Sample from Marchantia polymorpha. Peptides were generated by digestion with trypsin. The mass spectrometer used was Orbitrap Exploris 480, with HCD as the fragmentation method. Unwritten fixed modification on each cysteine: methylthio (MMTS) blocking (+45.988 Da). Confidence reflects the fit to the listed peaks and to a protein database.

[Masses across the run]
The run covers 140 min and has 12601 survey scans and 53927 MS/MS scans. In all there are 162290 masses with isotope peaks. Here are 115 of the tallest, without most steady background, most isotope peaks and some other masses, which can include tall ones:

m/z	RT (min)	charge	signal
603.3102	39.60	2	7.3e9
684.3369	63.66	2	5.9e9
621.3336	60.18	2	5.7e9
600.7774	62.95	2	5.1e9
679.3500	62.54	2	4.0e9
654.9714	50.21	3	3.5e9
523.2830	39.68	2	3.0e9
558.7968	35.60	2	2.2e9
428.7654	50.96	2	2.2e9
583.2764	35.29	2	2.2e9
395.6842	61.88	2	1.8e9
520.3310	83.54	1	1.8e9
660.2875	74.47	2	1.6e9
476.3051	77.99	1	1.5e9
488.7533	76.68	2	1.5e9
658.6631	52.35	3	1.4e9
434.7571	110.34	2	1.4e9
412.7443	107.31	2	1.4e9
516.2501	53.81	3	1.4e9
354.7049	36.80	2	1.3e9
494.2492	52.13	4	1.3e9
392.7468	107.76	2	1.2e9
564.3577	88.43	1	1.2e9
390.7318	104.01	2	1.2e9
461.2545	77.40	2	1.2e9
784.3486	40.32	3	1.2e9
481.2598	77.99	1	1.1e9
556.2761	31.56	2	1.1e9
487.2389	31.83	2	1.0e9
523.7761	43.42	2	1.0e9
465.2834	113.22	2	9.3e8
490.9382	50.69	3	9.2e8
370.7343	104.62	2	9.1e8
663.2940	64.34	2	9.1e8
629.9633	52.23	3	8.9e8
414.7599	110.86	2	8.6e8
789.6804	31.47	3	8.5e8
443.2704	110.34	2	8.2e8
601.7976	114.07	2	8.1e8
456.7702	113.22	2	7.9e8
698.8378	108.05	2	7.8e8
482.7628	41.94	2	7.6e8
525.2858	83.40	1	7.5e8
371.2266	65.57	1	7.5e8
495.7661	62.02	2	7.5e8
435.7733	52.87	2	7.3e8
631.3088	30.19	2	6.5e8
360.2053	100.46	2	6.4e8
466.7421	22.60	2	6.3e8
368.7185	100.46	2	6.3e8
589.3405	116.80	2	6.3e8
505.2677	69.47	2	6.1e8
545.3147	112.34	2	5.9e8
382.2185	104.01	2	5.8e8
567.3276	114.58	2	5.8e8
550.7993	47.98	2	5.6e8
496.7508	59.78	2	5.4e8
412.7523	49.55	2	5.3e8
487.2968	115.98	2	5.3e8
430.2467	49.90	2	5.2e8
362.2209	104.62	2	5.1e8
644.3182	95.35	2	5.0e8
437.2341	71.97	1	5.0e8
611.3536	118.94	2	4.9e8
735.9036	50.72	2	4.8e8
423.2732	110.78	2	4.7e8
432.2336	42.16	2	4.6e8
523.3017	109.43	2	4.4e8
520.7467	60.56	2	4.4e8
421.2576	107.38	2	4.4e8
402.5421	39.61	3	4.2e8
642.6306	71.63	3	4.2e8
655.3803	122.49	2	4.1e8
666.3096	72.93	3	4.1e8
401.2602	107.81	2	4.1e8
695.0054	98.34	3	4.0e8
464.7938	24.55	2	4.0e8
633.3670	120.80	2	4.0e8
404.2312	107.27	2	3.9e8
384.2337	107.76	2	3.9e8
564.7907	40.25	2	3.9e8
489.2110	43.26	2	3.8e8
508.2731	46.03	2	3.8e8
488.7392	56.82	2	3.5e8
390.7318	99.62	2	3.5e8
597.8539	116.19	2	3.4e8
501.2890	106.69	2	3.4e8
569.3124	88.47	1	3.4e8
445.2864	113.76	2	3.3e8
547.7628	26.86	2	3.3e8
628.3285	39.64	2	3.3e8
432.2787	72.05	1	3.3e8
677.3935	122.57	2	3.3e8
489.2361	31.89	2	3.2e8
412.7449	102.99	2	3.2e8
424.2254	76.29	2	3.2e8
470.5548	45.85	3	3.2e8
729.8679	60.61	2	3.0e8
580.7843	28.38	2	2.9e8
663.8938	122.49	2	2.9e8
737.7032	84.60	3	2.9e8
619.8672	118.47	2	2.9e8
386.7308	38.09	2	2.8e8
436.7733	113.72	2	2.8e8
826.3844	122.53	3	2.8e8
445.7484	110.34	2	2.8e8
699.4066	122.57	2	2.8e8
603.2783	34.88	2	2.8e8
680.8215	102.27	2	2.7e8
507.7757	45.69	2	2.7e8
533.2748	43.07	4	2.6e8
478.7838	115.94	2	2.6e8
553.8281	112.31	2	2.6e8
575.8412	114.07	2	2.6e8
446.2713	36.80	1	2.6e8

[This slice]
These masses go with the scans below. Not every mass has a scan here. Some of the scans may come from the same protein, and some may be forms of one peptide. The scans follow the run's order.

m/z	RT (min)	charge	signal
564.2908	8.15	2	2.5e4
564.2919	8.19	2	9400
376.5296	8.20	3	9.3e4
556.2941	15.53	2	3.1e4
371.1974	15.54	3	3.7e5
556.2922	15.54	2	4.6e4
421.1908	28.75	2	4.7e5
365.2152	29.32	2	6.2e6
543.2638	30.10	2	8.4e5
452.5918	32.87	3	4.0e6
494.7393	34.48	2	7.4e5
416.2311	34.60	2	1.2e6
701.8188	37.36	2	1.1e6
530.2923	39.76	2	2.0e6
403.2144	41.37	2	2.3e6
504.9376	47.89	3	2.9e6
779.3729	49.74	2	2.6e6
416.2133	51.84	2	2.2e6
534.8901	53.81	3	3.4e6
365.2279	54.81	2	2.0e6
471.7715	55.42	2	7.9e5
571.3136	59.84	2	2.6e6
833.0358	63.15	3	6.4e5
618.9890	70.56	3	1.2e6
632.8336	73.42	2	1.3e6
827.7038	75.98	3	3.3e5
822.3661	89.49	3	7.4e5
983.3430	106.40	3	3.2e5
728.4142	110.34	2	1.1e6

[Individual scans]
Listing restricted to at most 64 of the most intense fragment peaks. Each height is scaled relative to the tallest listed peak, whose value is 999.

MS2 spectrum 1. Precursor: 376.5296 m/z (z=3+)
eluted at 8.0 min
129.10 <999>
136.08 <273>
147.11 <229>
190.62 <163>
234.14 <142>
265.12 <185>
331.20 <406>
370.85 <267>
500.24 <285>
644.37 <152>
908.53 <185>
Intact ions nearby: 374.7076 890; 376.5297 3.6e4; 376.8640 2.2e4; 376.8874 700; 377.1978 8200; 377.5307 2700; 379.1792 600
Ions assigned:
ion	m/z
y1-H2O	129.10
immonium Y	136.08
y1	147.11
y2	234.14
y3	331.20
precursor-NH3+++	370.85
y8++	500.24
Proposed peptide: KYEM[Oxidation]TKPSK
Confidence: very high, 99%

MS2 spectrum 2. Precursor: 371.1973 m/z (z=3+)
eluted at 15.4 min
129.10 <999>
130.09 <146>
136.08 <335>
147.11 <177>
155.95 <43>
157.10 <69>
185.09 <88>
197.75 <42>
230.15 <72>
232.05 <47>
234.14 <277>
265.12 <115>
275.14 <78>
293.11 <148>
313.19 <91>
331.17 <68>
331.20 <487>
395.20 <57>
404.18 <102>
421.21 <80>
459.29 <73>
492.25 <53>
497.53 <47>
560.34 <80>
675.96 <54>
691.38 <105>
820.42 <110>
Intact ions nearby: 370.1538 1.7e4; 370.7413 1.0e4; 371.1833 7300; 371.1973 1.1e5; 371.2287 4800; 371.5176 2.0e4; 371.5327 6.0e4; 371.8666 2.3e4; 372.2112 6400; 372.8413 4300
Against scan 1, this peptide measures about 16.00 Da lighter. Recurring here: that scan's y1, y2 and y3. Shifted by that mass, divided by the ion's charge: that scan's y8++ to 492.25.
Ions assigned:
ion	m/z
y1-H2O	129.10
y1-NH3	130.09
immonium Y	136.08
y1	147.11
y3-H2O++	157.10
internal-PS	185.09
y4++	230.15
y2	234.14
internal-YE-CO	265.12
b2-NH3	275.14
internal-YE	293.11
y3-H2O	313.19
y3	331.20
b3-NH3	404.18
b3	421.21
y4	459.29
y8++	492.25
y5	560.34
y6	691.38
y7	820.42
Proposed peptide: KYEMTKPSK
Confidence: very high, 99%

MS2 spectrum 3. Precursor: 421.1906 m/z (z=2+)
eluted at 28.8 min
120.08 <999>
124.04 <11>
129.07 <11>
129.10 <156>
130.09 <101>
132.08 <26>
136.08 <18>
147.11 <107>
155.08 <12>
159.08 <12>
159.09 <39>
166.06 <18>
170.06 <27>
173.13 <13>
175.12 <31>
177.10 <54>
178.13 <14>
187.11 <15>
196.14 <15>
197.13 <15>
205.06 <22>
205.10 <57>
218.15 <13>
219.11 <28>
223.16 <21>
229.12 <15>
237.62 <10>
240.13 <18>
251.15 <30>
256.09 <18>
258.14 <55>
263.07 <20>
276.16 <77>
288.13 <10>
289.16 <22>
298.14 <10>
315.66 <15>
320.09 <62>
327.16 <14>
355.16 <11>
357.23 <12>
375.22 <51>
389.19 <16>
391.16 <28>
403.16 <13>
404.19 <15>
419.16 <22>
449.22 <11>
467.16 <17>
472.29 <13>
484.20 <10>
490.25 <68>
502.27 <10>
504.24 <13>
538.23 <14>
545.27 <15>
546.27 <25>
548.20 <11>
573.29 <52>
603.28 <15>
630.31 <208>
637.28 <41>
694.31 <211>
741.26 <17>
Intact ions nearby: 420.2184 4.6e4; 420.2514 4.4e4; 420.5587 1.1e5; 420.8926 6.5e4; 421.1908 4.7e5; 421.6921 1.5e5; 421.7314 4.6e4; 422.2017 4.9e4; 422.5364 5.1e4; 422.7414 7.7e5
Ions assigned:
ion	m/z
immonium F	120.08
y1-H2O	129.10
y1-NH3	130.09
y1	147.11
a2	177.10
internal-GM[Oxidation]	205.06
b2	205.10
internal-VE	229.12
y2-H2O	258.14
internal-M[Oxidation]D	263.07
y2	276.16
b3-CH4SO	288.13
internal-GM[Oxidation]D	320.09
y3	375.22
precursor-CH4SO++	389.19
b4-CH4SO	403.16
internal-GM[Oxidation]DV	419.16
b4	467.16
y4	490.25
y5-CH4SO	573.29
y6-CH4SO	630.31
y5	637.28
y6	694.31
Proposed peptide: FGM[Oxidation]DVEK
Confidence: very high, 99%

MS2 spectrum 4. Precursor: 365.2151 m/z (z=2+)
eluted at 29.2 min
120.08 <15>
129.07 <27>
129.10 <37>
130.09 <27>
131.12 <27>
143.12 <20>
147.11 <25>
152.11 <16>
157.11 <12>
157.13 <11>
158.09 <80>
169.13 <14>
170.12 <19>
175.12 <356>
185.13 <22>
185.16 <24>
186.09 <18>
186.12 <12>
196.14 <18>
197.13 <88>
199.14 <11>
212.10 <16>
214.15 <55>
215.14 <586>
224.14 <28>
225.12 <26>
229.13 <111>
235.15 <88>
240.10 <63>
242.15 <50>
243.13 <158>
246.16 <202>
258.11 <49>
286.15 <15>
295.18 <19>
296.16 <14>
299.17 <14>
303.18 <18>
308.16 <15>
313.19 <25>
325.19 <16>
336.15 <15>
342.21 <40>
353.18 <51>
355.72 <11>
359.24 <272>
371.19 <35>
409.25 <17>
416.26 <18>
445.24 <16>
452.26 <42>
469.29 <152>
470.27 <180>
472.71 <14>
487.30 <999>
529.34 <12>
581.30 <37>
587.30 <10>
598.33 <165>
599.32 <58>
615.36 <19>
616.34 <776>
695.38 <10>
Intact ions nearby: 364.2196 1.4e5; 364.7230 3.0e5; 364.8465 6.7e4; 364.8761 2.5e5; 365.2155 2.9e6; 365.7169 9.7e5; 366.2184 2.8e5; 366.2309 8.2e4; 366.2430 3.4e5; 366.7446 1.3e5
Ions assigned:
ion	m/z
internal-GA	129.07
y1-H2O	157.11
internal-AI-CO	157.13
y1-NH3	158.09
y1	175.12
internal-AI	185.13
a2	215.14
b2-H2O	225.12
y2-NH3	229.13
internal-EGA-H2O	240.10
internal-GAI	242.15
b2	243.13
y2	246.16
internal-EGA	258.11
internal-GAIA	313.19
y3-NH3	342.21
b4-H2O	353.18
y3	359.24
b4	371.19
y5-NH3	470.27
y5	487.30
y6-H2O	598.33
y6-NH3	599.32
y6	616.34
Proposed peptide: IEGAIAR
Confidence: very high, 98%

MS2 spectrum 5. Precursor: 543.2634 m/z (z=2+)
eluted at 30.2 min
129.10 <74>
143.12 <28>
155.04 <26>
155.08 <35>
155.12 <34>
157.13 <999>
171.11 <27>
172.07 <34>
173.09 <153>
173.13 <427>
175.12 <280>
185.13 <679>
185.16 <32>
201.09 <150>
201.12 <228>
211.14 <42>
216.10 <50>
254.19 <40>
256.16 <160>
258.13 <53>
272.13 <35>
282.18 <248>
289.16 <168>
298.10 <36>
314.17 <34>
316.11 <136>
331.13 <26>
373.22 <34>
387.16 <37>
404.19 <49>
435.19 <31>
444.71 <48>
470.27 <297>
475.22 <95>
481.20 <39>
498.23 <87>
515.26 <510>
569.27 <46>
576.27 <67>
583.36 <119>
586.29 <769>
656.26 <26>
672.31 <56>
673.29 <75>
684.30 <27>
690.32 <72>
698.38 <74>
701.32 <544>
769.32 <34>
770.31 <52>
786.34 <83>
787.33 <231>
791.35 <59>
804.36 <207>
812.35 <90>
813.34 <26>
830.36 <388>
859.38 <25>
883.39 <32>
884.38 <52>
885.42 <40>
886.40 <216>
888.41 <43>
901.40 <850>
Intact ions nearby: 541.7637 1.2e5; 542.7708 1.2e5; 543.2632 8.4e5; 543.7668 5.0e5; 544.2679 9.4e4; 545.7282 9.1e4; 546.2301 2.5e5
Ions assigned:
ion	m/z
a2	157.13
internal-AE-CO	173.09
y1	175.12
b2	185.13
internal-AE	201.09
b3	256.16
y2-NH3	272.13
y2	289.16
internal-AED-H2O	298.10
internal-LAE	314.17
internal-AED	316.11
y4-NH3	498.23
y4	515.26
y5-NH3	569.27
y5	586.29
y6-NH3	684.30
y6	701.32
y7-H2O	812.35
y7-NH3	813.34
y7	830.36
y8-H2O	883.39
y8-NH3	884.38
y8	901.40
Proposed peptide: ALAEDAPENR
Confidence: very high, 99%

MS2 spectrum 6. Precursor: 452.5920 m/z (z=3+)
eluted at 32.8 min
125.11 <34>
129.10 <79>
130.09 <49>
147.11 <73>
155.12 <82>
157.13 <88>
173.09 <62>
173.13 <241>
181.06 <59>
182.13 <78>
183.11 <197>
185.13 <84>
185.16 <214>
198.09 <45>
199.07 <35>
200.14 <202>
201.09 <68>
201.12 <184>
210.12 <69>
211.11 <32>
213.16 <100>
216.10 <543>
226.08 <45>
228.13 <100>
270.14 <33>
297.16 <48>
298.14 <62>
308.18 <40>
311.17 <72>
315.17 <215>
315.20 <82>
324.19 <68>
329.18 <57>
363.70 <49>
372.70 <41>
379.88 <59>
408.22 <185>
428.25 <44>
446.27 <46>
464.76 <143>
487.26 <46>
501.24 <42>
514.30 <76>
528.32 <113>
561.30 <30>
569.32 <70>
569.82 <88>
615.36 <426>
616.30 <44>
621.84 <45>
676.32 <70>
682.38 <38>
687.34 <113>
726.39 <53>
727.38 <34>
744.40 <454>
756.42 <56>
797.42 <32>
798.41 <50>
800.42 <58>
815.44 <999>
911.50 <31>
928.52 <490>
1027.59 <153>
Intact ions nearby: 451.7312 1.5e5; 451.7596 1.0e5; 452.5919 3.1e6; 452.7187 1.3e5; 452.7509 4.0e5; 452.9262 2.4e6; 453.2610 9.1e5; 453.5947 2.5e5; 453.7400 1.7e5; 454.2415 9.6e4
Ions assigned:
ion	m/z
y1-H2O	129.10
y1-NH3	130.09
y1	147.11
internal-IA-CO	157.13
internal-AE-CO	173.09
a2	173.13
b2-H2O	183.11
internal-IA	185.13
internal-VI-CO	185.16
internal-SQ-H2O	198.09
y2-H2O	200.14
internal-AE	201.09
b2	201.12
internal-VI	213.16
internal-SQ	216.10
internal-QV	228.13
internal-SQV-H2O	297.16
y6++	308.18
b3-H2O	311.17
internal-SQV	315.17
y3	315.20
b3	329.18
y7-H2O++	363.70
y7++	372.70
y8++	408.22
b4	428.25
y9++	464.76
y10++	514.30
y5	528.32
b11-NH3++	561.30
y11-H2O++	569.32
b11++	569.82
y6	615.36
y12++	621.84
y7-H2O	726.39
y7	744.40
y8-H2O	797.42
y8-NH3	798.41
y8	815.44
y9-NH3	911.50
y9	928.52
y10	1027.59
Proposed peptide: LSQVIAESGRPAK
Confidence: very high, 99%

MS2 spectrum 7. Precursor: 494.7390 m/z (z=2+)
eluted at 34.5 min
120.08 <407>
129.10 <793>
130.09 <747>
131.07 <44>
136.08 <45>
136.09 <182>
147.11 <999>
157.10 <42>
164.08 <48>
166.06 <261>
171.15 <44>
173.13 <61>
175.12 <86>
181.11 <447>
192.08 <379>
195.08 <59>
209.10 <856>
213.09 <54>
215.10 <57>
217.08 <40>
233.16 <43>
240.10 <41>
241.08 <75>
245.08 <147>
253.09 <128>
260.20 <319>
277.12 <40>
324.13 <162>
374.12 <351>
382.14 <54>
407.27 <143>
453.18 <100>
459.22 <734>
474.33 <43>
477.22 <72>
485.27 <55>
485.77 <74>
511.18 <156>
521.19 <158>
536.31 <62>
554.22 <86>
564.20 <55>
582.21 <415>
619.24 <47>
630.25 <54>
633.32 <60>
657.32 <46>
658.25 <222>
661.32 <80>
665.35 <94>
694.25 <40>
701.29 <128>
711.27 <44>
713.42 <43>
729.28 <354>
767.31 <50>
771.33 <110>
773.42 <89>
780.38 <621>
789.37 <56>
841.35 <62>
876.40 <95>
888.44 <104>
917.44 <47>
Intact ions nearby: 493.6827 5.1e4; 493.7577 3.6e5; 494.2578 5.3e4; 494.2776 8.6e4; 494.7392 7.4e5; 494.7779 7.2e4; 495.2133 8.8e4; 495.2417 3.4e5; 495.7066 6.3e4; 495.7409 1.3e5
Ions assigned:
ion	m/z
immonium F	120.08
y1-H2O	129.10
y1-NH3	130.09
y1	147.11
a2	181.11
b2	209.10
internal-DE-CO	217.08
internal-DE	245.08
internal-HD	253.09
y2	260.20
internal-EF	277.12
b3	324.13
internal-DEE	374.12
internal-HDE	382.14
y3	407.27
b4	453.18
y7++	459.22
internal-HDEE	511.18
internal-DEEF	521.19
y4	536.31
a5	554.22
b5-H2O	564.20
b5	582.21
y5	665.35
a6	701.29
b6-H2O	711.27
b6	729.28
y6	780.38
y7	917.44
Proposed peptide: AHDEEFLK
Confidence: very high, 99%

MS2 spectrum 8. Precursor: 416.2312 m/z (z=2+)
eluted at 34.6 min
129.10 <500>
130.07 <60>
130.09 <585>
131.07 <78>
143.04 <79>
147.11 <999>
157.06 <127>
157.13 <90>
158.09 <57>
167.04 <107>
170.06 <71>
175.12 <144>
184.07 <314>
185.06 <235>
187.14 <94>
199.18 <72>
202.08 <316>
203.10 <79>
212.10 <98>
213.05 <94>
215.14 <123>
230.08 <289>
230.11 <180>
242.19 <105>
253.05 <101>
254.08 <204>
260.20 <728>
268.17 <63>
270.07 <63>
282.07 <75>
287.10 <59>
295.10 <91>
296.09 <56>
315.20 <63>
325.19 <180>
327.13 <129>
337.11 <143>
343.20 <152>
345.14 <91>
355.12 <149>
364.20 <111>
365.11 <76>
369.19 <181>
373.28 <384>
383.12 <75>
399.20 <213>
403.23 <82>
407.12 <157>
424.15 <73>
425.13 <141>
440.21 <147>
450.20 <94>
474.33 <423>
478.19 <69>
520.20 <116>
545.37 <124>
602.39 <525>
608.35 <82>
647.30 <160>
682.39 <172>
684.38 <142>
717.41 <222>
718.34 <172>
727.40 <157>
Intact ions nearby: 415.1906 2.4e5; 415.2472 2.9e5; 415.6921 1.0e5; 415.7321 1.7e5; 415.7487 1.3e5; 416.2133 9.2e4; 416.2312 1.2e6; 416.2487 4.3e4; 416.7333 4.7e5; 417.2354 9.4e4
Ions assigned:
ion	m/z
y1-H2O	129.10
y1-NH3	130.09
y1	147.11
internal-TI-CO	187.14
a2	202.08
internal-GAT-H2O	212.10
b2-NH3	213.05
internal-TI	215.14
b2	230.08
internal-GAT	230.11
y2-H2O	242.19
y2	260.20
b3-NH3	270.07
b3	287.10
internal-GATI	343.20
internal-DGAT	345.14
y3	373.28
y4	474.33
y5	545.37
y6	602.39
y7	717.41
Proposed peptide: NDGATILK
Confidence: very high, 99%

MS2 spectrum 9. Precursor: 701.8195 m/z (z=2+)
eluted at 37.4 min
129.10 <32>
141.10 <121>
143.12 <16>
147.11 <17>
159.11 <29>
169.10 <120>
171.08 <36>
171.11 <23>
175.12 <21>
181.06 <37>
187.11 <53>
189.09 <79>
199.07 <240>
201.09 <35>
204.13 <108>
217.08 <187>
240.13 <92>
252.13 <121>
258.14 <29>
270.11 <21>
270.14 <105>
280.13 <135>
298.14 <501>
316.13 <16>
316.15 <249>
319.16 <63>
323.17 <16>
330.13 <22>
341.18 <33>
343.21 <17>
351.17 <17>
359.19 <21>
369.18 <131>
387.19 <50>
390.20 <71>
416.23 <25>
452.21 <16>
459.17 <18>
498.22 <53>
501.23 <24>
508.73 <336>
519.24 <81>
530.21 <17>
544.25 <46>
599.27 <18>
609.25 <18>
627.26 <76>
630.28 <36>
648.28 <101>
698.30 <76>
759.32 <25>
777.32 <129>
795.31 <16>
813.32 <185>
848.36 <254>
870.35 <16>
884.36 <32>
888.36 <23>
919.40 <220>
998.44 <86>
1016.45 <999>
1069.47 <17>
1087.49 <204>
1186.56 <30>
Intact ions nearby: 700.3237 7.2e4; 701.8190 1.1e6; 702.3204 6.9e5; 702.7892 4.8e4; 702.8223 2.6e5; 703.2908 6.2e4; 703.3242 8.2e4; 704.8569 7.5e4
Ions assigned:
ion	m/z
y1-H2O	129.10
internal-AP-CO	141.10
internal-VA-CO	143.12
y1	147.11
internal-AP	169.10
internal-VA	171.11
y2-NH3	187.11
a2	189.09
b2-H2O	199.07
internal-AE	201.09
y2	204.13
b2	217.08
internal-APA	240.13
internal-SVA	258.14
b3-H2O	298.14
b3	316.15
y3	319.16
internal-AEE	330.13
a4	359.19
b4-H2O	369.18
b4	387.19
y4	390.20
internal-AEEE	459.17
internal-PAAEE	498.22
y5-H2O	501.23
y10++	508.73
y5	519.24
y11++	544.25
internal-PAAEEE	627.26
y6-H2O	630.28
y6	648.28
y7-H2O	759.32
y7	777.32
y8	848.36
y9	919.40
y10-H2O	998.44
y10	1016.45
y11-H2O	1069.47
y11	1087.49
y12	1186.56
Proposed peptide: ESVAPAAEEEADGK
Confidence: very high, 99%

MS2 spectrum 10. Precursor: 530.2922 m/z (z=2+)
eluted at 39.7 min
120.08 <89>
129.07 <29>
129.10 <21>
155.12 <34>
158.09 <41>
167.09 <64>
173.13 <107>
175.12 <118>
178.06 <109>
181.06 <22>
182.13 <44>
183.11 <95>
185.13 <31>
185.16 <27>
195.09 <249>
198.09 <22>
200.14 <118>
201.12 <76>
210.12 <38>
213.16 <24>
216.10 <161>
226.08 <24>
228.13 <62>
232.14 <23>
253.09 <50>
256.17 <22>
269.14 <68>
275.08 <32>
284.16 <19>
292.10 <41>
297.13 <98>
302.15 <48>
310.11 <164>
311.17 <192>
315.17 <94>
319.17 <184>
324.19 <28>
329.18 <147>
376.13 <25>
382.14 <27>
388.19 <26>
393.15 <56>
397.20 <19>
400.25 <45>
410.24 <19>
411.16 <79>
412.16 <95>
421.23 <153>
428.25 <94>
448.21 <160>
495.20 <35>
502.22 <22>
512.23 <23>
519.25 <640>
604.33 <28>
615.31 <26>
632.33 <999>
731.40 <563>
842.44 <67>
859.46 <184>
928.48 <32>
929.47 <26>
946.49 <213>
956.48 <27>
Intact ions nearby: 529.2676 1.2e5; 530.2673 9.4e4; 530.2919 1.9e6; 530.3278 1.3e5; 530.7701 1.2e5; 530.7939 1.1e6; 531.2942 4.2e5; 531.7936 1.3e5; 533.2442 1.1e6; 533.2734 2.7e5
Against scan 6, the neutral mass is about 296.18 Da lighter. The peaks in common include that scan's b2, b3 and b4. Shifted by that mass: scan 6's y5 to 232.14 (y2 here), y6 to 319.17 (y3 here), y7 to 448.21 (y4 here), y8 to 519.25 (y5 here), y9 to 632.33 (y6 here).
Ions assigned:
ion	m/z
y1-NH3	158.09
a2	173.13
y1	175.12
b2-H2O	183.11
internal-IA	185.13
internal-VI-CO	185.16
internal-SQ-H2O	198.09
internal-QV-CO	200.14
b2	201.12
internal-VI	213.16
internal-SQ	216.10
internal-QV	228.13
y2	232.14
y3-NH3	302.15
b3-H2O	311.17
internal-SQV	315.17
y3	319.17
b3	329.18
a4	400.25
b4-H2O	410.24
y8-H2O++	421.23
b4	428.25
y4	448.21
y5-NH3	502.22
y5	519.25
y6-NH3	615.31
y6	632.33
y7	731.40
y8-NH3	842.44
y8	859.46
y9-H2O	928.48
y9-NH3	929.47
y9	946.49
Proposed peptide: LSQVIAESGR
Confidence: very high, 99%

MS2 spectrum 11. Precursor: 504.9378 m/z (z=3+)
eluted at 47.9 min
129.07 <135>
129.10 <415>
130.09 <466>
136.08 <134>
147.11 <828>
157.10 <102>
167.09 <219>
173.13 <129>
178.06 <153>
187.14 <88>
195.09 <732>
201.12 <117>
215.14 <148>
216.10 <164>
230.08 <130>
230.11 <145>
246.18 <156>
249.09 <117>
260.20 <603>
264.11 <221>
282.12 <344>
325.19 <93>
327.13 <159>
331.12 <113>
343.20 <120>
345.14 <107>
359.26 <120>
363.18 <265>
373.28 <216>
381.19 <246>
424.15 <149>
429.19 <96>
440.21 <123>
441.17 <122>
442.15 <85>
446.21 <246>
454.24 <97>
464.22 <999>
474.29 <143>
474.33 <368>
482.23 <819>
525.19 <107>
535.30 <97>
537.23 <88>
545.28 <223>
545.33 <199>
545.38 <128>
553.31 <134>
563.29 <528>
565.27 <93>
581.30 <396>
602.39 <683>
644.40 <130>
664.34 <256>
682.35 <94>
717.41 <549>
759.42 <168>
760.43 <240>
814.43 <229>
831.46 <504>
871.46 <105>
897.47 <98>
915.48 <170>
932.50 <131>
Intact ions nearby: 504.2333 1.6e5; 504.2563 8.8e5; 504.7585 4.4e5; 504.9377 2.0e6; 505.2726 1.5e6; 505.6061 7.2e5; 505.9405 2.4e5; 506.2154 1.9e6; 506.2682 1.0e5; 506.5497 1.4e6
Against scan 8, this peptide measures about 681.34 Da heavier. The peaks in common include scan 8's y1, y2, y3, y4, y6 and y7.
Ions assigned:
ion	m/z
internal-GA	129.07
y1-H2O	129.10
y1-NH3	130.09
y1	147.11
a2	167.09
internal-VT-CO	173.13
y3++	187.14
b2	195.09
internal-VT	201.12
internal-TI	215.14
internal-TN	216.10
internal-ND	230.08
internal-GAT	230.11
y2	260.20
b3-H2O	264.11
b3	282.12
internal-TND	331.12
internal-GATI	343.20
internal-DGAT	345.14
b4-H2O	363.18
y3	373.28
b4	381.19
a5	454.24
b5-H2O	464.22
y4	474.33
b5	482.23
a6	553.31
b6-H2O	563.29
b6	581.30
y6	602.39
b7-H2O	664.34
b7	682.35
y7	717.41
y8-NH3	814.43
y8	831.46
y9-NH3	915.48
y9	932.50
Proposed peptide: GHSVTVTNDGATILK
Confidence: very high, 99%

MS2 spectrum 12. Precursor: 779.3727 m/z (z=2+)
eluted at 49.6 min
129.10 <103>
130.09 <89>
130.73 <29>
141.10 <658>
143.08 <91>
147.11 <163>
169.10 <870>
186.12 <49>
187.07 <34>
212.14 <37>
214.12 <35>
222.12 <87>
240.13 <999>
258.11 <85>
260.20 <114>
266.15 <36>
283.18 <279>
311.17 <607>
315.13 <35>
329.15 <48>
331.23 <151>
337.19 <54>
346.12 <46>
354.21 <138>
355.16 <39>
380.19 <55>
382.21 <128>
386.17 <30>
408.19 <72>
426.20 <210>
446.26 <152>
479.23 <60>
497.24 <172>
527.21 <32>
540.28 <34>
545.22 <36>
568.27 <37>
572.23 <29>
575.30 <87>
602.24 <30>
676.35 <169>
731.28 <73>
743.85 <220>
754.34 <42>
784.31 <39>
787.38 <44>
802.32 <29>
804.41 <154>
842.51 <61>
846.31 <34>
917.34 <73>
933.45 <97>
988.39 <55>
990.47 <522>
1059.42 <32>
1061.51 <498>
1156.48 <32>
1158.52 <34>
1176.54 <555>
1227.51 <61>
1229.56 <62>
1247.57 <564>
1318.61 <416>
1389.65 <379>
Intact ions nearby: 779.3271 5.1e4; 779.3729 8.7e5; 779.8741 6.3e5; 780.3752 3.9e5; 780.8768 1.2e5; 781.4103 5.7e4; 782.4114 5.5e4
Ions assigned:
ion	m/z
y1-H2O	129.10
y1-NH3	130.09
a2	141.10
internal-AA	143.08
y1	147.11
b2	169.10
internal-AD	187.07
a3	212.14
internal-AAA	214.12
b3-H2O	222.12
b3	240.13
internal-EQ	258.11
y2	260.20
a4	283.18
b4	311.17
internal-GEQ	315.13
internal-AAAD	329.15
y3	331.23
internal-TED	346.12
a5	354.21
b5	382.21
internal-AGEQ	386.17
internal-PAAAD	426.20
y4	446.26
b6-H2O	479.23
b6	497.24
a7	540.28
b7	568.27
y5	575.30
y6	676.35
y15++	743.85
b9	754.34
y7-NH3	787.38
y7	804.41
y8	933.45
y9	990.47
y10	1061.51
y11-H2O	1158.52
y11	1176.54
b13	1227.51
y12-H2O	1229.56
y12	1247.57
y13	1318.61
y14	1389.65
Proposed peptide: APAAADAGEQTEDALK
Confidence: very high, 99%

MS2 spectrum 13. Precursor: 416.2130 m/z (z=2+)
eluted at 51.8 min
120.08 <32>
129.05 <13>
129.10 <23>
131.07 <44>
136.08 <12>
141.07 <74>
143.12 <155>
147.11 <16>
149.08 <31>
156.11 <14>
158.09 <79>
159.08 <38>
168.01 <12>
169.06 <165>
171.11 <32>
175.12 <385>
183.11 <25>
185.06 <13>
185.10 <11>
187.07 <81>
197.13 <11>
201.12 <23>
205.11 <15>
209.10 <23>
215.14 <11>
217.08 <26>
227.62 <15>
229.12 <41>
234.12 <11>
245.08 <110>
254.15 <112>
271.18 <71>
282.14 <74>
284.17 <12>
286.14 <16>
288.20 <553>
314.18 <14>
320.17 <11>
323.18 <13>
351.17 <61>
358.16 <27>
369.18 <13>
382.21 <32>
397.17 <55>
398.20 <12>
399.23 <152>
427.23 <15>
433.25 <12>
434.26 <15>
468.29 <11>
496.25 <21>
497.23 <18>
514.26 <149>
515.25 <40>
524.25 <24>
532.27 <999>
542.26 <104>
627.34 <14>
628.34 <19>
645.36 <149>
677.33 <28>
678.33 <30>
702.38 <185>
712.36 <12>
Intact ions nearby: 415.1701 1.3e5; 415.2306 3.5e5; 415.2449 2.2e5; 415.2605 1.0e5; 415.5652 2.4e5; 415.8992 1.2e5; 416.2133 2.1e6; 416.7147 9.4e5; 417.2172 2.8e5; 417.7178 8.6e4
Ions assigned:
ion	m/z
internal-GL-CO	143.12
y1-NH3	158.09
a2	159.08
b2-H2O	169.06
internal-GL	171.11
y1	175.12
b2	187.07
internal-LD-CO	201.12
internal-DE-CO	217.08
internal-LD	229.12
internal-DE	245.08
y2-NH3	271.18
b3-H2O	282.14
internal-GLD	286.14
y2	288.20
y5-H2O++	314.18
y5++	323.18
internal-LDE	358.16
b4-H2O	397.17
y3-H2O	399.23
y4-H2O	514.26
y4	532.27
y5-H2O	627.34
y5	645.36
y6	702.38
Proposed peptide: EGLDELR
Confidence: very high, 99%

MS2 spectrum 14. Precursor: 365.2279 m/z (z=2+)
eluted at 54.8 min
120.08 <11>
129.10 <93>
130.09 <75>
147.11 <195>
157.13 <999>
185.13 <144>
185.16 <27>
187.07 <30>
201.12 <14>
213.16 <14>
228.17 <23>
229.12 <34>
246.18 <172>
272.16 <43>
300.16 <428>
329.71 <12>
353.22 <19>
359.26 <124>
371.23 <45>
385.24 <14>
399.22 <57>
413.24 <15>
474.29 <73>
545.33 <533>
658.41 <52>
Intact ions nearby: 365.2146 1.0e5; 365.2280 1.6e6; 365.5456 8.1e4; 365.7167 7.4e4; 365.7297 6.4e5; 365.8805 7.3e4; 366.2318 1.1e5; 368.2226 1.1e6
Ions assigned:
ion	m/z
y1-H2O	129.10
y1-NH3	130.09
y1	147.11
a2	157.13
b2	185.13
internal-LV-CO	185.16
internal-AD	187.07
internal-DL-CO	201.12
internal-LV	213.16
a3	228.17
internal-DL	229.12
y2	246.18
internal-IAD	300.16
y6++	329.71
y3	359.26
internal-ADLV	399.22
internal-IADL	413.24
y4	474.29
y5	545.33
y6	658.41
Proposed peptide: AIADLVK
Confidence: very high, 98%

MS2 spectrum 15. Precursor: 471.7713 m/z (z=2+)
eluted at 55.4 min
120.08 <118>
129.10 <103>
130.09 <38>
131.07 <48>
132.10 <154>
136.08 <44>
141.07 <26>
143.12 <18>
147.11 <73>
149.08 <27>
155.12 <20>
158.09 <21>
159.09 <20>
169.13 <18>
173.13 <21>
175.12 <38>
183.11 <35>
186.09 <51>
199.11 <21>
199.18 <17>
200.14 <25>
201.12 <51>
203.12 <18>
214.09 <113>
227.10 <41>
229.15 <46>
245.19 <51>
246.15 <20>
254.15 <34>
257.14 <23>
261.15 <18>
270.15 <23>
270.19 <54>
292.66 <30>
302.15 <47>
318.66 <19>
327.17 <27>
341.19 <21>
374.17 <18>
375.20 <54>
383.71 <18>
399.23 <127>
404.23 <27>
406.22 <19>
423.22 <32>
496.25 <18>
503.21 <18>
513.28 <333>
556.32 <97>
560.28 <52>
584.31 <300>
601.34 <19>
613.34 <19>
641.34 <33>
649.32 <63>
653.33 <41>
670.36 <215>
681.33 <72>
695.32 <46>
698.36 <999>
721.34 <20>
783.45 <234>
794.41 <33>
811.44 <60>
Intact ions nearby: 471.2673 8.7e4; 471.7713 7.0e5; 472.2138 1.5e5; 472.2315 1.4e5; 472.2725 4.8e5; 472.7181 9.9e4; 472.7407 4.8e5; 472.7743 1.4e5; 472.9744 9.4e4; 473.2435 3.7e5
Ions assigned:
ion	m/z
y1	132.10
internal-NA-CO	158.09
internal-NA	186.09
y2	245.19
b4++	257.14
b2	270.19
b5++	292.66
b3	399.23
b7++	406.22
b4-NH3	496.25
b4	513.28
a5	556.32
b5	584.31
a6	670.36
b6-NH3	681.33
b6	698.36
a7	783.45
b7-NH3	794.41
b7	811.44
Proposed peptide: RIENANIL
Confidence: very high, 99%

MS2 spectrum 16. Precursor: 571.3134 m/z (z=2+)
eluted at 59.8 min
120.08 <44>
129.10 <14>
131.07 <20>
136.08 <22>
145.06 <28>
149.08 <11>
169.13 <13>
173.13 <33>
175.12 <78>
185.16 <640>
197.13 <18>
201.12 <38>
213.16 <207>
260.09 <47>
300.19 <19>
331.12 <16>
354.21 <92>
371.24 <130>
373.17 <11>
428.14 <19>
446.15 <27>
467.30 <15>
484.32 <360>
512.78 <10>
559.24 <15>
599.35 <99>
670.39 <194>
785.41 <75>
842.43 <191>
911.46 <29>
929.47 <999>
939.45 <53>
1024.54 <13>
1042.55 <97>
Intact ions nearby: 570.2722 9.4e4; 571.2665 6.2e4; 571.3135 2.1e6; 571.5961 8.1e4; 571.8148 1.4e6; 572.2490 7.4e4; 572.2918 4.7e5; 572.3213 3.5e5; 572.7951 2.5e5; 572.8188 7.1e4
Ions assigned:
ion	m/z
internal-SG	145.06
internal-PV-CO	169.13
internal-LS-CO	173.13
y1	175.12
a2	185.16
internal-PV	197.13
internal-LS	201.12
b2	213.16
internal-SGD	260.09
b3	300.19
internal-SGDA	331.12
y3-NH3	354.21
y3	371.24
internal-LSGD	373.17
y4-NH3	467.30
y4	484.32
y10-H2O++	512.78
y5	599.35
y6	670.39
y7	785.41
y8	842.43
y9-H2O	911.46
y9	929.47
y10-H2O	1024.54
y10	1042.55
Proposed peptide: VLSGDADLPVR
Confidence: very high, 99%

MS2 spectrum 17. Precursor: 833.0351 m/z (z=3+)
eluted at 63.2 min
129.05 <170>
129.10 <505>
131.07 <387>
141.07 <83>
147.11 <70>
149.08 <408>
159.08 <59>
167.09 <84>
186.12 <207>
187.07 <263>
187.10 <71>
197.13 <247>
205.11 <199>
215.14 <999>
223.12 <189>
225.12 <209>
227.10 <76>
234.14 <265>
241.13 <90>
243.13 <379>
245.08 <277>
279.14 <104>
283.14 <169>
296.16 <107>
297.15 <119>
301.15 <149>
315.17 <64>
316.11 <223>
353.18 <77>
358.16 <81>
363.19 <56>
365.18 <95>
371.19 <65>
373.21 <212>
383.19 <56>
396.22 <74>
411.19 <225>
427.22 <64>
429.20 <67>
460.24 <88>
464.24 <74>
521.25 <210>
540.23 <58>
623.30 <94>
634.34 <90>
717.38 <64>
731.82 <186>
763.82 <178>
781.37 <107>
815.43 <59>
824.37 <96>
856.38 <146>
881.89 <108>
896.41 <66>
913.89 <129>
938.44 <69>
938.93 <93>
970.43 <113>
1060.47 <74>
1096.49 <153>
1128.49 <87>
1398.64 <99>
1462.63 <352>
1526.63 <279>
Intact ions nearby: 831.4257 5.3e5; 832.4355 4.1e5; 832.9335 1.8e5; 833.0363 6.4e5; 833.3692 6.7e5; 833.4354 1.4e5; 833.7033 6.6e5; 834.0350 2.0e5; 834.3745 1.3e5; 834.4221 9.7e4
Ions assigned:
ion	m/z
y1-H2O	129.10
y1	147.11
a2	215.14
b2-H2O	225.12
y2	234.14
b2	243.13
b3-H2O	296.16
internal-DGK	301.15
internal-ADE	316.11
internal-DEL	358.16
y3	363.19
b4-H2O	411.19
b4	429.20
y4	464.24
y5	521.25
b5-H2O	540.23
y6	634.34
y7-CH4SO	717.38
y13-CH4SO++	731.82
y13++	763.82
y7	781.37
y15++	856.38
y16-CH4SO++	881.89
y8	896.41
y16++	913.89
y17-CH4SO++	938.44
y17-CH4SO++ isotope	938.93
y17++	970.43
y13-CH4SO	1462.63
y13	1526.63
Proposed peptide: ELADELDGKPEEM[Oxidation]QDM[Oxidation]LGTESK
Confidence: very high, 99%

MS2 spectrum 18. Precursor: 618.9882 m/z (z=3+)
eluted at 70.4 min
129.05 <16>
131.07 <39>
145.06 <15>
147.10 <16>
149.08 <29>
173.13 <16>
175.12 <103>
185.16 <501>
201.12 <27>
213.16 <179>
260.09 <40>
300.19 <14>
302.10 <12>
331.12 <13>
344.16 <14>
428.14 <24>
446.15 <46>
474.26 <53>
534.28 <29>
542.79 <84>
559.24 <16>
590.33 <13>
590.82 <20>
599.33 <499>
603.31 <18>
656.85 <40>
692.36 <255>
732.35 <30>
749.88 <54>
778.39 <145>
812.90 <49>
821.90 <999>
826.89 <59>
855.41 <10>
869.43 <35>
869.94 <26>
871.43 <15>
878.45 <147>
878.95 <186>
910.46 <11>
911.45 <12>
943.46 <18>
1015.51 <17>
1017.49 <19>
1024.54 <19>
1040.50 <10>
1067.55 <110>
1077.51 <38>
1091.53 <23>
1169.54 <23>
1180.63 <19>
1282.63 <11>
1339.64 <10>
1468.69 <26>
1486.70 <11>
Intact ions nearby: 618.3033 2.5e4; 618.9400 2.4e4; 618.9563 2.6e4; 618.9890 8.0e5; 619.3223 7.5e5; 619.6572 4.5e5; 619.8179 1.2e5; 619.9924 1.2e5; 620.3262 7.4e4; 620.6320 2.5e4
Relative to scan 16, the neutral mass is about 713.33 Da heavier. Recurring here: scan 16's b2, b3 and y1.
Ions assigned:
ion	m/z
internal-SG	145.06
internal-LS-CO	173.13
y1	175.12
a2	185.16
internal-LS	201.12
b2	213.16
internal-SGD	260.09
b3	300.19
internal-DAD	302.10
internal-SGDA	331.12
y3-NH3	344.16
y4	474.26
y9-NH3++	534.28
y9++	542.79
y10-H2O++	590.33
y10-NH3++	590.82
y10++	599.33
y5	603.31
y11++	656.85
y12++	692.36
y6	732.35
y13++	749.88
y14++	778.39
y15-H2O++	812.90
y15++	821.90
y7-NH3	871.43
y16++	878.45
y16++ isotope	878.95
y9-NH3	1067.55
y10-NH3	1180.63
Proposed peptide: VLSGDADLPVREELGER
Confidence: very high, 99%

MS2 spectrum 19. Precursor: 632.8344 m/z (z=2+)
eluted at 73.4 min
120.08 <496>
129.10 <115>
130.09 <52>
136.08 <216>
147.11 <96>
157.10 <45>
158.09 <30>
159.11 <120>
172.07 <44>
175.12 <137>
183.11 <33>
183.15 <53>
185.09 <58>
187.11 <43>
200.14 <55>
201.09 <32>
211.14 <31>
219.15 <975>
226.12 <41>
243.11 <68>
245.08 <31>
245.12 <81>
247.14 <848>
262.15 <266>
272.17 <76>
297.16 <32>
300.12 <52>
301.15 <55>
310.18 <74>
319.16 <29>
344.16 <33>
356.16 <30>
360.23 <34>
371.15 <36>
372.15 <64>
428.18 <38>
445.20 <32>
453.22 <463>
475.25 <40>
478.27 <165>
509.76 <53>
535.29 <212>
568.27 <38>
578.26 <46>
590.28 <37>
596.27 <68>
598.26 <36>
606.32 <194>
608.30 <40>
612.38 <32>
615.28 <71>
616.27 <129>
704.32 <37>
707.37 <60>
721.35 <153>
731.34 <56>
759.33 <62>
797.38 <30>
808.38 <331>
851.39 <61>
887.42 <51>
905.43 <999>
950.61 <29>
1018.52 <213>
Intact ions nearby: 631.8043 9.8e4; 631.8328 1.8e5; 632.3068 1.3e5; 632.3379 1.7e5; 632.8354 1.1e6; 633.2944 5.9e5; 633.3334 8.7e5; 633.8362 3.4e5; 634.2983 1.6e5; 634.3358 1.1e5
Ions assigned:
ion	m/z
immonium F	120.08
y1-H2O	129.10
y1-NH3	130.09
immonium Y	136.08
y1	147.11
internal-PS-CO	157.10
internal-LP-CO	183.15
internal-PS	185.09
internal-LP	211.14
a2	219.15
internal-AGP	226.12
b2	247.14
internal-AGPA	297.16
internal-PSD	300.12
y2	310.18
b3	360.23
internal-PSDA	371.15
internal-PSDAG	428.18
y9++	453.22
y4	478.27
y10++	509.76
y5	535.29
y6	606.32
y7-NH3	704.32
y7	721.35
y8	808.38
y9-H2O	887.42
y9	905.43
y10	1018.52
Proposed peptide: FVLPSDAGPAYK
Confidence: high, 90%

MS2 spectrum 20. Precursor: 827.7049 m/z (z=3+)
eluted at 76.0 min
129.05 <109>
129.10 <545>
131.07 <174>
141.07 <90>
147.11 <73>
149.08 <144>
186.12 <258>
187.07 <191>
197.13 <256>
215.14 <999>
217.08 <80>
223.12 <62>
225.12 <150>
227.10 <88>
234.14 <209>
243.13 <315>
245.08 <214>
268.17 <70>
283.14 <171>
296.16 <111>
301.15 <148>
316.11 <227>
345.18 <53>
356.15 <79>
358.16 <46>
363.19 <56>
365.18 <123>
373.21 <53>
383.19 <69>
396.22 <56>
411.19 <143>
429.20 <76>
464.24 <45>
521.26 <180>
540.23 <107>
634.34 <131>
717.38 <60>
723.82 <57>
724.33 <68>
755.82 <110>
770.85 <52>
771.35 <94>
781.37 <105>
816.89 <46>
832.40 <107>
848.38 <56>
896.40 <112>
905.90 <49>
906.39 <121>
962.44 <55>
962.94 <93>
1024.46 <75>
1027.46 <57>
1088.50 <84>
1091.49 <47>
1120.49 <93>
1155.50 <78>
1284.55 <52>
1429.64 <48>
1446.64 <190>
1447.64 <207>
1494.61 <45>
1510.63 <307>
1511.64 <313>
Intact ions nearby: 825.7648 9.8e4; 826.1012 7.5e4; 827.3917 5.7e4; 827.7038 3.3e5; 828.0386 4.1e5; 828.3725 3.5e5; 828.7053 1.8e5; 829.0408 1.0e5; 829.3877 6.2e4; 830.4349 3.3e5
Compared with scan 17, the neutral mass is about 15.99 Da lighter. Shared peaks include that scan's y1, y2, y3, y4, y5, y6, y7 and y8. Moved by the same mass, divided by the ion's charge: scan 17's y13 to 1510.63, y13++ to 755.82, y15++ to 848.38, y16++ to 905.90, y17++ to 962.44.
Ions assigned:
ion	m/z
y1-H2O	129.10
y1	147.11
internal-GK	186.12
internal-AD	187.07
a2	215.14
internal-ES	217.08
b2-H2O	225.12
internal-PE	227.10
y2	234.14
b2	243.13
internal-DE	245.08
b3-H2O	296.16
internal-DGK	301.15
internal-ADE	316.11
y3-H2O	345.18
internal-PEE	356.15
internal-DEL	358.16
y3	363.19
b4-H2O	411.19
b4	429.20
y4	464.24
y5	521.26
b5-H2O	540.23
y6	634.34
y7-CH4SO	717.38
y13-CH4SO++	723.82
y13-CH4SO++ isotope	724.33
y13++	755.82
y7	781.37
y8-CH4SO	832.40
y15++	848.38
y8	896.40
y16++	905.90
y17++	962.44
y17++ isotope	962.94
y9	1024.46
y10	1155.50
y11	1284.55
y13-CH4SO	1446.64
y13-CH4SO isotope	1447.64
y13	1510.63
y13 isotope	1511.64
Proposed peptide: ELADELDGKPEEMQDM[Oxidation]LGTESK
Confidence: very high, 99%

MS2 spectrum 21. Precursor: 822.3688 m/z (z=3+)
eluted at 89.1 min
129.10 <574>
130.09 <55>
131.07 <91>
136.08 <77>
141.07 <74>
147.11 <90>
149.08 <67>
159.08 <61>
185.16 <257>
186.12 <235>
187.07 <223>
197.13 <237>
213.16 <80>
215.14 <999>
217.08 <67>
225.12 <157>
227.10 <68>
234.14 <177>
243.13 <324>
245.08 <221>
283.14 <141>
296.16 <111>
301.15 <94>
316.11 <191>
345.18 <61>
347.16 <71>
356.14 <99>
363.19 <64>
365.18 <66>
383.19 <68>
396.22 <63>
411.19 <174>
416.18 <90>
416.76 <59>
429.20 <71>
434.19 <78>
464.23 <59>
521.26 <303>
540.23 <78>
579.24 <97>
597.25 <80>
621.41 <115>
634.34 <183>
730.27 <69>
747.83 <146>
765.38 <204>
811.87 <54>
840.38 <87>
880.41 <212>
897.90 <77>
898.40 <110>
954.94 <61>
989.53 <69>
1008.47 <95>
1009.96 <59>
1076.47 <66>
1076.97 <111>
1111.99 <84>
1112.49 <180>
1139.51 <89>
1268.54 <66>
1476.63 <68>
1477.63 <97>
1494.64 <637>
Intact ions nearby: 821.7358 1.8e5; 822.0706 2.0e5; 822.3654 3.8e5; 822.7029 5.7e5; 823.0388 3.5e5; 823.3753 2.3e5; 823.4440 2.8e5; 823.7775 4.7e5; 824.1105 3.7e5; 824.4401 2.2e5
Compared with scan 20, this peptide measures about 16.01 Da lighter. Shared peaks include scan 20's b2, b4, y1, y2, y3, y4, y5 and y6. Shifted by that mass: that scan's y7 to 765.38, y8 to 880.41, y9 to 1008.47, y10 to 1139.51, y11 to 1268.54.
Ions assigned:
ion	m/z
y1-H2O	129.10
y1-NH3	130.09
internal-GT-H2O	141.07
y1	147.11
internal-GT	159.08
internal-GK	186.12
internal-AD	187.07
a2	215.14
internal-ES	217.08
b2-H2O	225.12
internal-PE	227.10
y2	234.14
b2	243.13
internal-DE	245.08
b3-H2O	296.16
internal-DGK	301.15
internal-ADE	316.11
y3-H2O	345.18
internal-PEE	356.14
y3	363.19
y7++	383.19
b4-H2O	411.19
b4	429.20
y4	464.23
y5	521.26
b5-H2O	540.23
y6	634.34
internal-PEEMQD	730.27
y13++	747.83
y7	765.38
y14++	811.87
y15++	840.38
y8	880.41
y16++	897.90
y16++ isotope	898.40
y9	1008.47
y18-H2O++	1009.96
y19++	1076.47
y19++ isotope	1076.97
y20++	1111.99
y20++ isotope	1112.49
y10	1139.51
y11	1268.54
y13-H2O	1476.63
y13-H2O isotope	1477.63
y13	1494.64
Proposed peptide: ELADELDGKPEEMQDMLGTESK
Confidence: very high, 99%

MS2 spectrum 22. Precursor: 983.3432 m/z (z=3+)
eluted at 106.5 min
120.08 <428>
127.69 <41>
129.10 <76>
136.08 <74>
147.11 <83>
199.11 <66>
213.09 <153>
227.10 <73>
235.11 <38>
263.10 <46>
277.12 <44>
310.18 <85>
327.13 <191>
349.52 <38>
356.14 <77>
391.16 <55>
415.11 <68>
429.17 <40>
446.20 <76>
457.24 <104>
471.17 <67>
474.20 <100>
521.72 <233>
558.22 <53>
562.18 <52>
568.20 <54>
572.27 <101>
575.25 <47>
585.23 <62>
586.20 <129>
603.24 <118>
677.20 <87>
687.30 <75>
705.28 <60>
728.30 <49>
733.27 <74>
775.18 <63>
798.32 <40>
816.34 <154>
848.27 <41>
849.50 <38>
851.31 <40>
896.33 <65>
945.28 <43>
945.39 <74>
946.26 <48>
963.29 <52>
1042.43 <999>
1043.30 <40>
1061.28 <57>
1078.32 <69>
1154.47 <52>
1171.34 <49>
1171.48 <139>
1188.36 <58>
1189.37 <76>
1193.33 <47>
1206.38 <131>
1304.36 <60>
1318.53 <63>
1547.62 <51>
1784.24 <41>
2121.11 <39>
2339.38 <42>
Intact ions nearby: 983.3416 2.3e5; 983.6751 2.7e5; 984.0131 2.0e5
Ions assigned:
ion	m/z
immonium F	120.08
y1-H2O	129.10
immonium Y	136.08
y1	147.11
internal-EP-CO	199.11
internal-PD	213.09
internal-EP	227.10
a2	235.11
b2	263.10
internal-FE	277.12
y2	310.18
internal-PDN	327.13
internal-EPE	356.14
internal-NFE	391.16
y3	457.24
internal-PEED	471.17
internal-PDNF	474.20
y8++	521.72
b5-H3PO4	562.18
y4	572.27
internal-PDNFE	603.24
b6-H3PO4	677.20
y5	687.30
internal-PEEDDF	733.27
b6	775.18
y6	816.34
b8-H3PO4	848.27
y7	945.39
b9-H3PO4	963.29
y8	1042.43
b9	1061.28
b10-H3PO4	1078.32
y9	1171.48
b11-H3PO4	1206.38
b11	1304.36
y10	1318.53
y12	1547.62
Proposed peptide: FDDS[Phospho]DDGNDDQPDNFEPEEDDFYK
Confidence: high, 95%

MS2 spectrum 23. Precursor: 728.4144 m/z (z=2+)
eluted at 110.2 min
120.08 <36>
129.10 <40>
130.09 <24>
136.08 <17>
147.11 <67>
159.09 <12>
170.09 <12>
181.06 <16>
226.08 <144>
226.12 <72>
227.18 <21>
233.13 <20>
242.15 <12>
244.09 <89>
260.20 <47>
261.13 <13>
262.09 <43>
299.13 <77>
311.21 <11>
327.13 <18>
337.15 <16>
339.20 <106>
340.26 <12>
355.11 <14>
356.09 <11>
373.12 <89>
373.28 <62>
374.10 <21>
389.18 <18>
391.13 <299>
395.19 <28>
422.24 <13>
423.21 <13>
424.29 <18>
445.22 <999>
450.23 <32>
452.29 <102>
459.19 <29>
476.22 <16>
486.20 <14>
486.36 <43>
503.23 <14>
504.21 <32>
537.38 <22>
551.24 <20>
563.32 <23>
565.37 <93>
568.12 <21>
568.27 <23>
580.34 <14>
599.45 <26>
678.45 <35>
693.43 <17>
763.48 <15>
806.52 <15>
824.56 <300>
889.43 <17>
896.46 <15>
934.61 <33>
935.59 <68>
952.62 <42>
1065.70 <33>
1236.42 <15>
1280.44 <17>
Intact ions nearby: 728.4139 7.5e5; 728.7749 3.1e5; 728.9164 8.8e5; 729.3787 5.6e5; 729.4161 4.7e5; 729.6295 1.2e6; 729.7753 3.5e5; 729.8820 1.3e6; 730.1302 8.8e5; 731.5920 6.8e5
Ions assigned:
ion	m/z
y1-H2O	129.10
y1-NH3	130.09
y1	147.11
b2-H2O	226.08
b2	244.09
y2	260.20
b3-CH4SO	327.13
internal-LQP	339.20
internal-IIL	340.26
b3-H2O	373.12
y3	373.28
b3-NH3	374.10
internal-M[Oxidation]LQ	389.18
b3	391.13
internal-PQII	452.29
a4	476.22
b4-H2O	486.20
y4	486.36
internal-NM[Oxidation]LQ	503.23
b4	504.21
internal-PQIIL	565.37
b5-CH4SO	568.27
y5	599.45
internal-PQIILL	678.45
y7	824.56
y8-NH3	935.59
y8	952.62
y9	1065.70
Proposed peptide: [Acetyl]-SNM[Oxidation]LQPQIILLK
Confidence: very high, 99%

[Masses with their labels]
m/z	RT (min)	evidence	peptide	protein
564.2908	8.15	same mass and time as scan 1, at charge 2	KYEM[Oxidation]TKPSK	Sas10 C-terminal domain-containing protein (A0AAF6BB54)
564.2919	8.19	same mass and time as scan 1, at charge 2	KYEM[Oxidation]TKPSK	Sas10 C-terminal domain-containing protein (A0AAF6BB54)
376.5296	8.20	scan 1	KYEM[Oxidation]TKPSK	Sas10 C-terminal domain-containing protein (A0AAF6BB54)
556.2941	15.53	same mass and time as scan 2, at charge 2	KYEMTKPSK	Sas10 C-terminal domain-containing protein (A0AAF6BB54)
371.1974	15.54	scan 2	KYEMTKPSK	Sas10 C-terminal domain-containing protein (A0AAF6BB54)
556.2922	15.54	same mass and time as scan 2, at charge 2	KYEMTKPSK	Sas10 C-terminal domain-containing protein (A0AAF6BB54)
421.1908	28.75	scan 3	FGM[Oxidation]DVEK	Sas10 C-terminal domain-containing protein (A0AAF6BB54)
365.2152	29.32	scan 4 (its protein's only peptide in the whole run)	IEGAIAR	TATA-binding protein-associated factor BTAF1 (A0AAF6BTF4) (rests on one peptide)
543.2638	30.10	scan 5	ALAEDAPENR	Ureide permease (A0A176VY90)
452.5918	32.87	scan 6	LSQVIAESGRPAK	Sas10 C-terminal domain-containing protein (A0AAF6BB54)
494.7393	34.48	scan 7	AHDEEFLK	Sas10 C-terminal domain-containing protein (A0AAF6BB54)
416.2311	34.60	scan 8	NDGATILK	T-complex protein 1 subunit beta (A0A176VTZ8)
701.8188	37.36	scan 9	ESVAPAAEEEADGK	Sas10 C-terminal domain-containing protein (A0AAF6BB54)
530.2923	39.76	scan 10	LSQVIAESGR	Sas10 C-terminal domain-containing protein (A0AAF6BB54)
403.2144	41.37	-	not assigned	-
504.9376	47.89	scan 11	GHSVTVTNDGATILK	T-complex protein 1 subunit beta (A0A176VTZ8)
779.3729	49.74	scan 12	APAAADAGEQTEDALK	Sas10 C-terminal domain-containing protein (A0AAF6BB54)
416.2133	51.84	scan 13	EGLDELR	Sas10 C-terminal domain-containing protein (A0AAF6BB54)
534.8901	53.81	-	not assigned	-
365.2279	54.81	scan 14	AIADLVK	T-complex protein 1 subunit beta (A0A176VTZ8)
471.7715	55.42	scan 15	RIENANIL	T-complex protein 1 subunit beta (A0A176VTZ8)
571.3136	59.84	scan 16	VLSGDADLPVR	Sas10 C-terminal domain-containing protein (A0AAF6BB54)
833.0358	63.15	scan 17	ELADELDGKPEEM[Oxidation]QDM[Oxidation]LGTESK	Sas10 C-terminal domain-containing protein (A0AAF6BB54)
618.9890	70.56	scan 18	VLSGDADLPVREELGER	Sas10 C-terminal domain-containing protein (A0AAF6BB54)
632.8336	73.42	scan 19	FVLPSDAGPAYK	Ureide permease (A0A176VY90)
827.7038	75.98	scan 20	ELADELDGKPEEMQDM[Oxidation]LGTESK	Sas10 C-terminal domain-containing protein (A0AAF6BB54)
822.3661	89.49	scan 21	ELADELDGKPEEMQDMLGTESK	Sas10 C-terminal domain-containing protein (A0AAF6BB54)
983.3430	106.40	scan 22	FDDS[Phospho]DDGNDDQPDNFEPEEDDFYK	Sas10 C-terminal domain-containing protein (A0AAF6BB54)
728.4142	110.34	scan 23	[Acetyl]-SNM[Oxidation]LQPQIILLK	T-complex protein 1 subunit eta (A0A176WS04)

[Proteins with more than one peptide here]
- Scans 1, 2, 3, 6, 7, 9, 10, 12, 13, 16, 17, 18, 20, 21 and 22: 12 peptides of Sas10 C-terminal domain-containing protein (Mp_4g18120, A0AAF6BB54). These scans cover residues 27-34, 206-212, 245-251, 341-356, 420-441, 520-532, 536-552, 555-587 and 607-620 of its 692 residues.
- Scans 5 and 19: 2 peptides of Ureide permease (AXG93_4368s2290, A0A176VY90). These scans cover residues 172-183 and 213-222 of its 482 residues.
- Scans 8, 11, 14 and 15: 4 peptides of T-complex protein 1 subunit beta (AXG93_1217s1050, A0A176VTZ8). These scans cover residues 80-86, 104-118 and 277-284 of its 578 residues.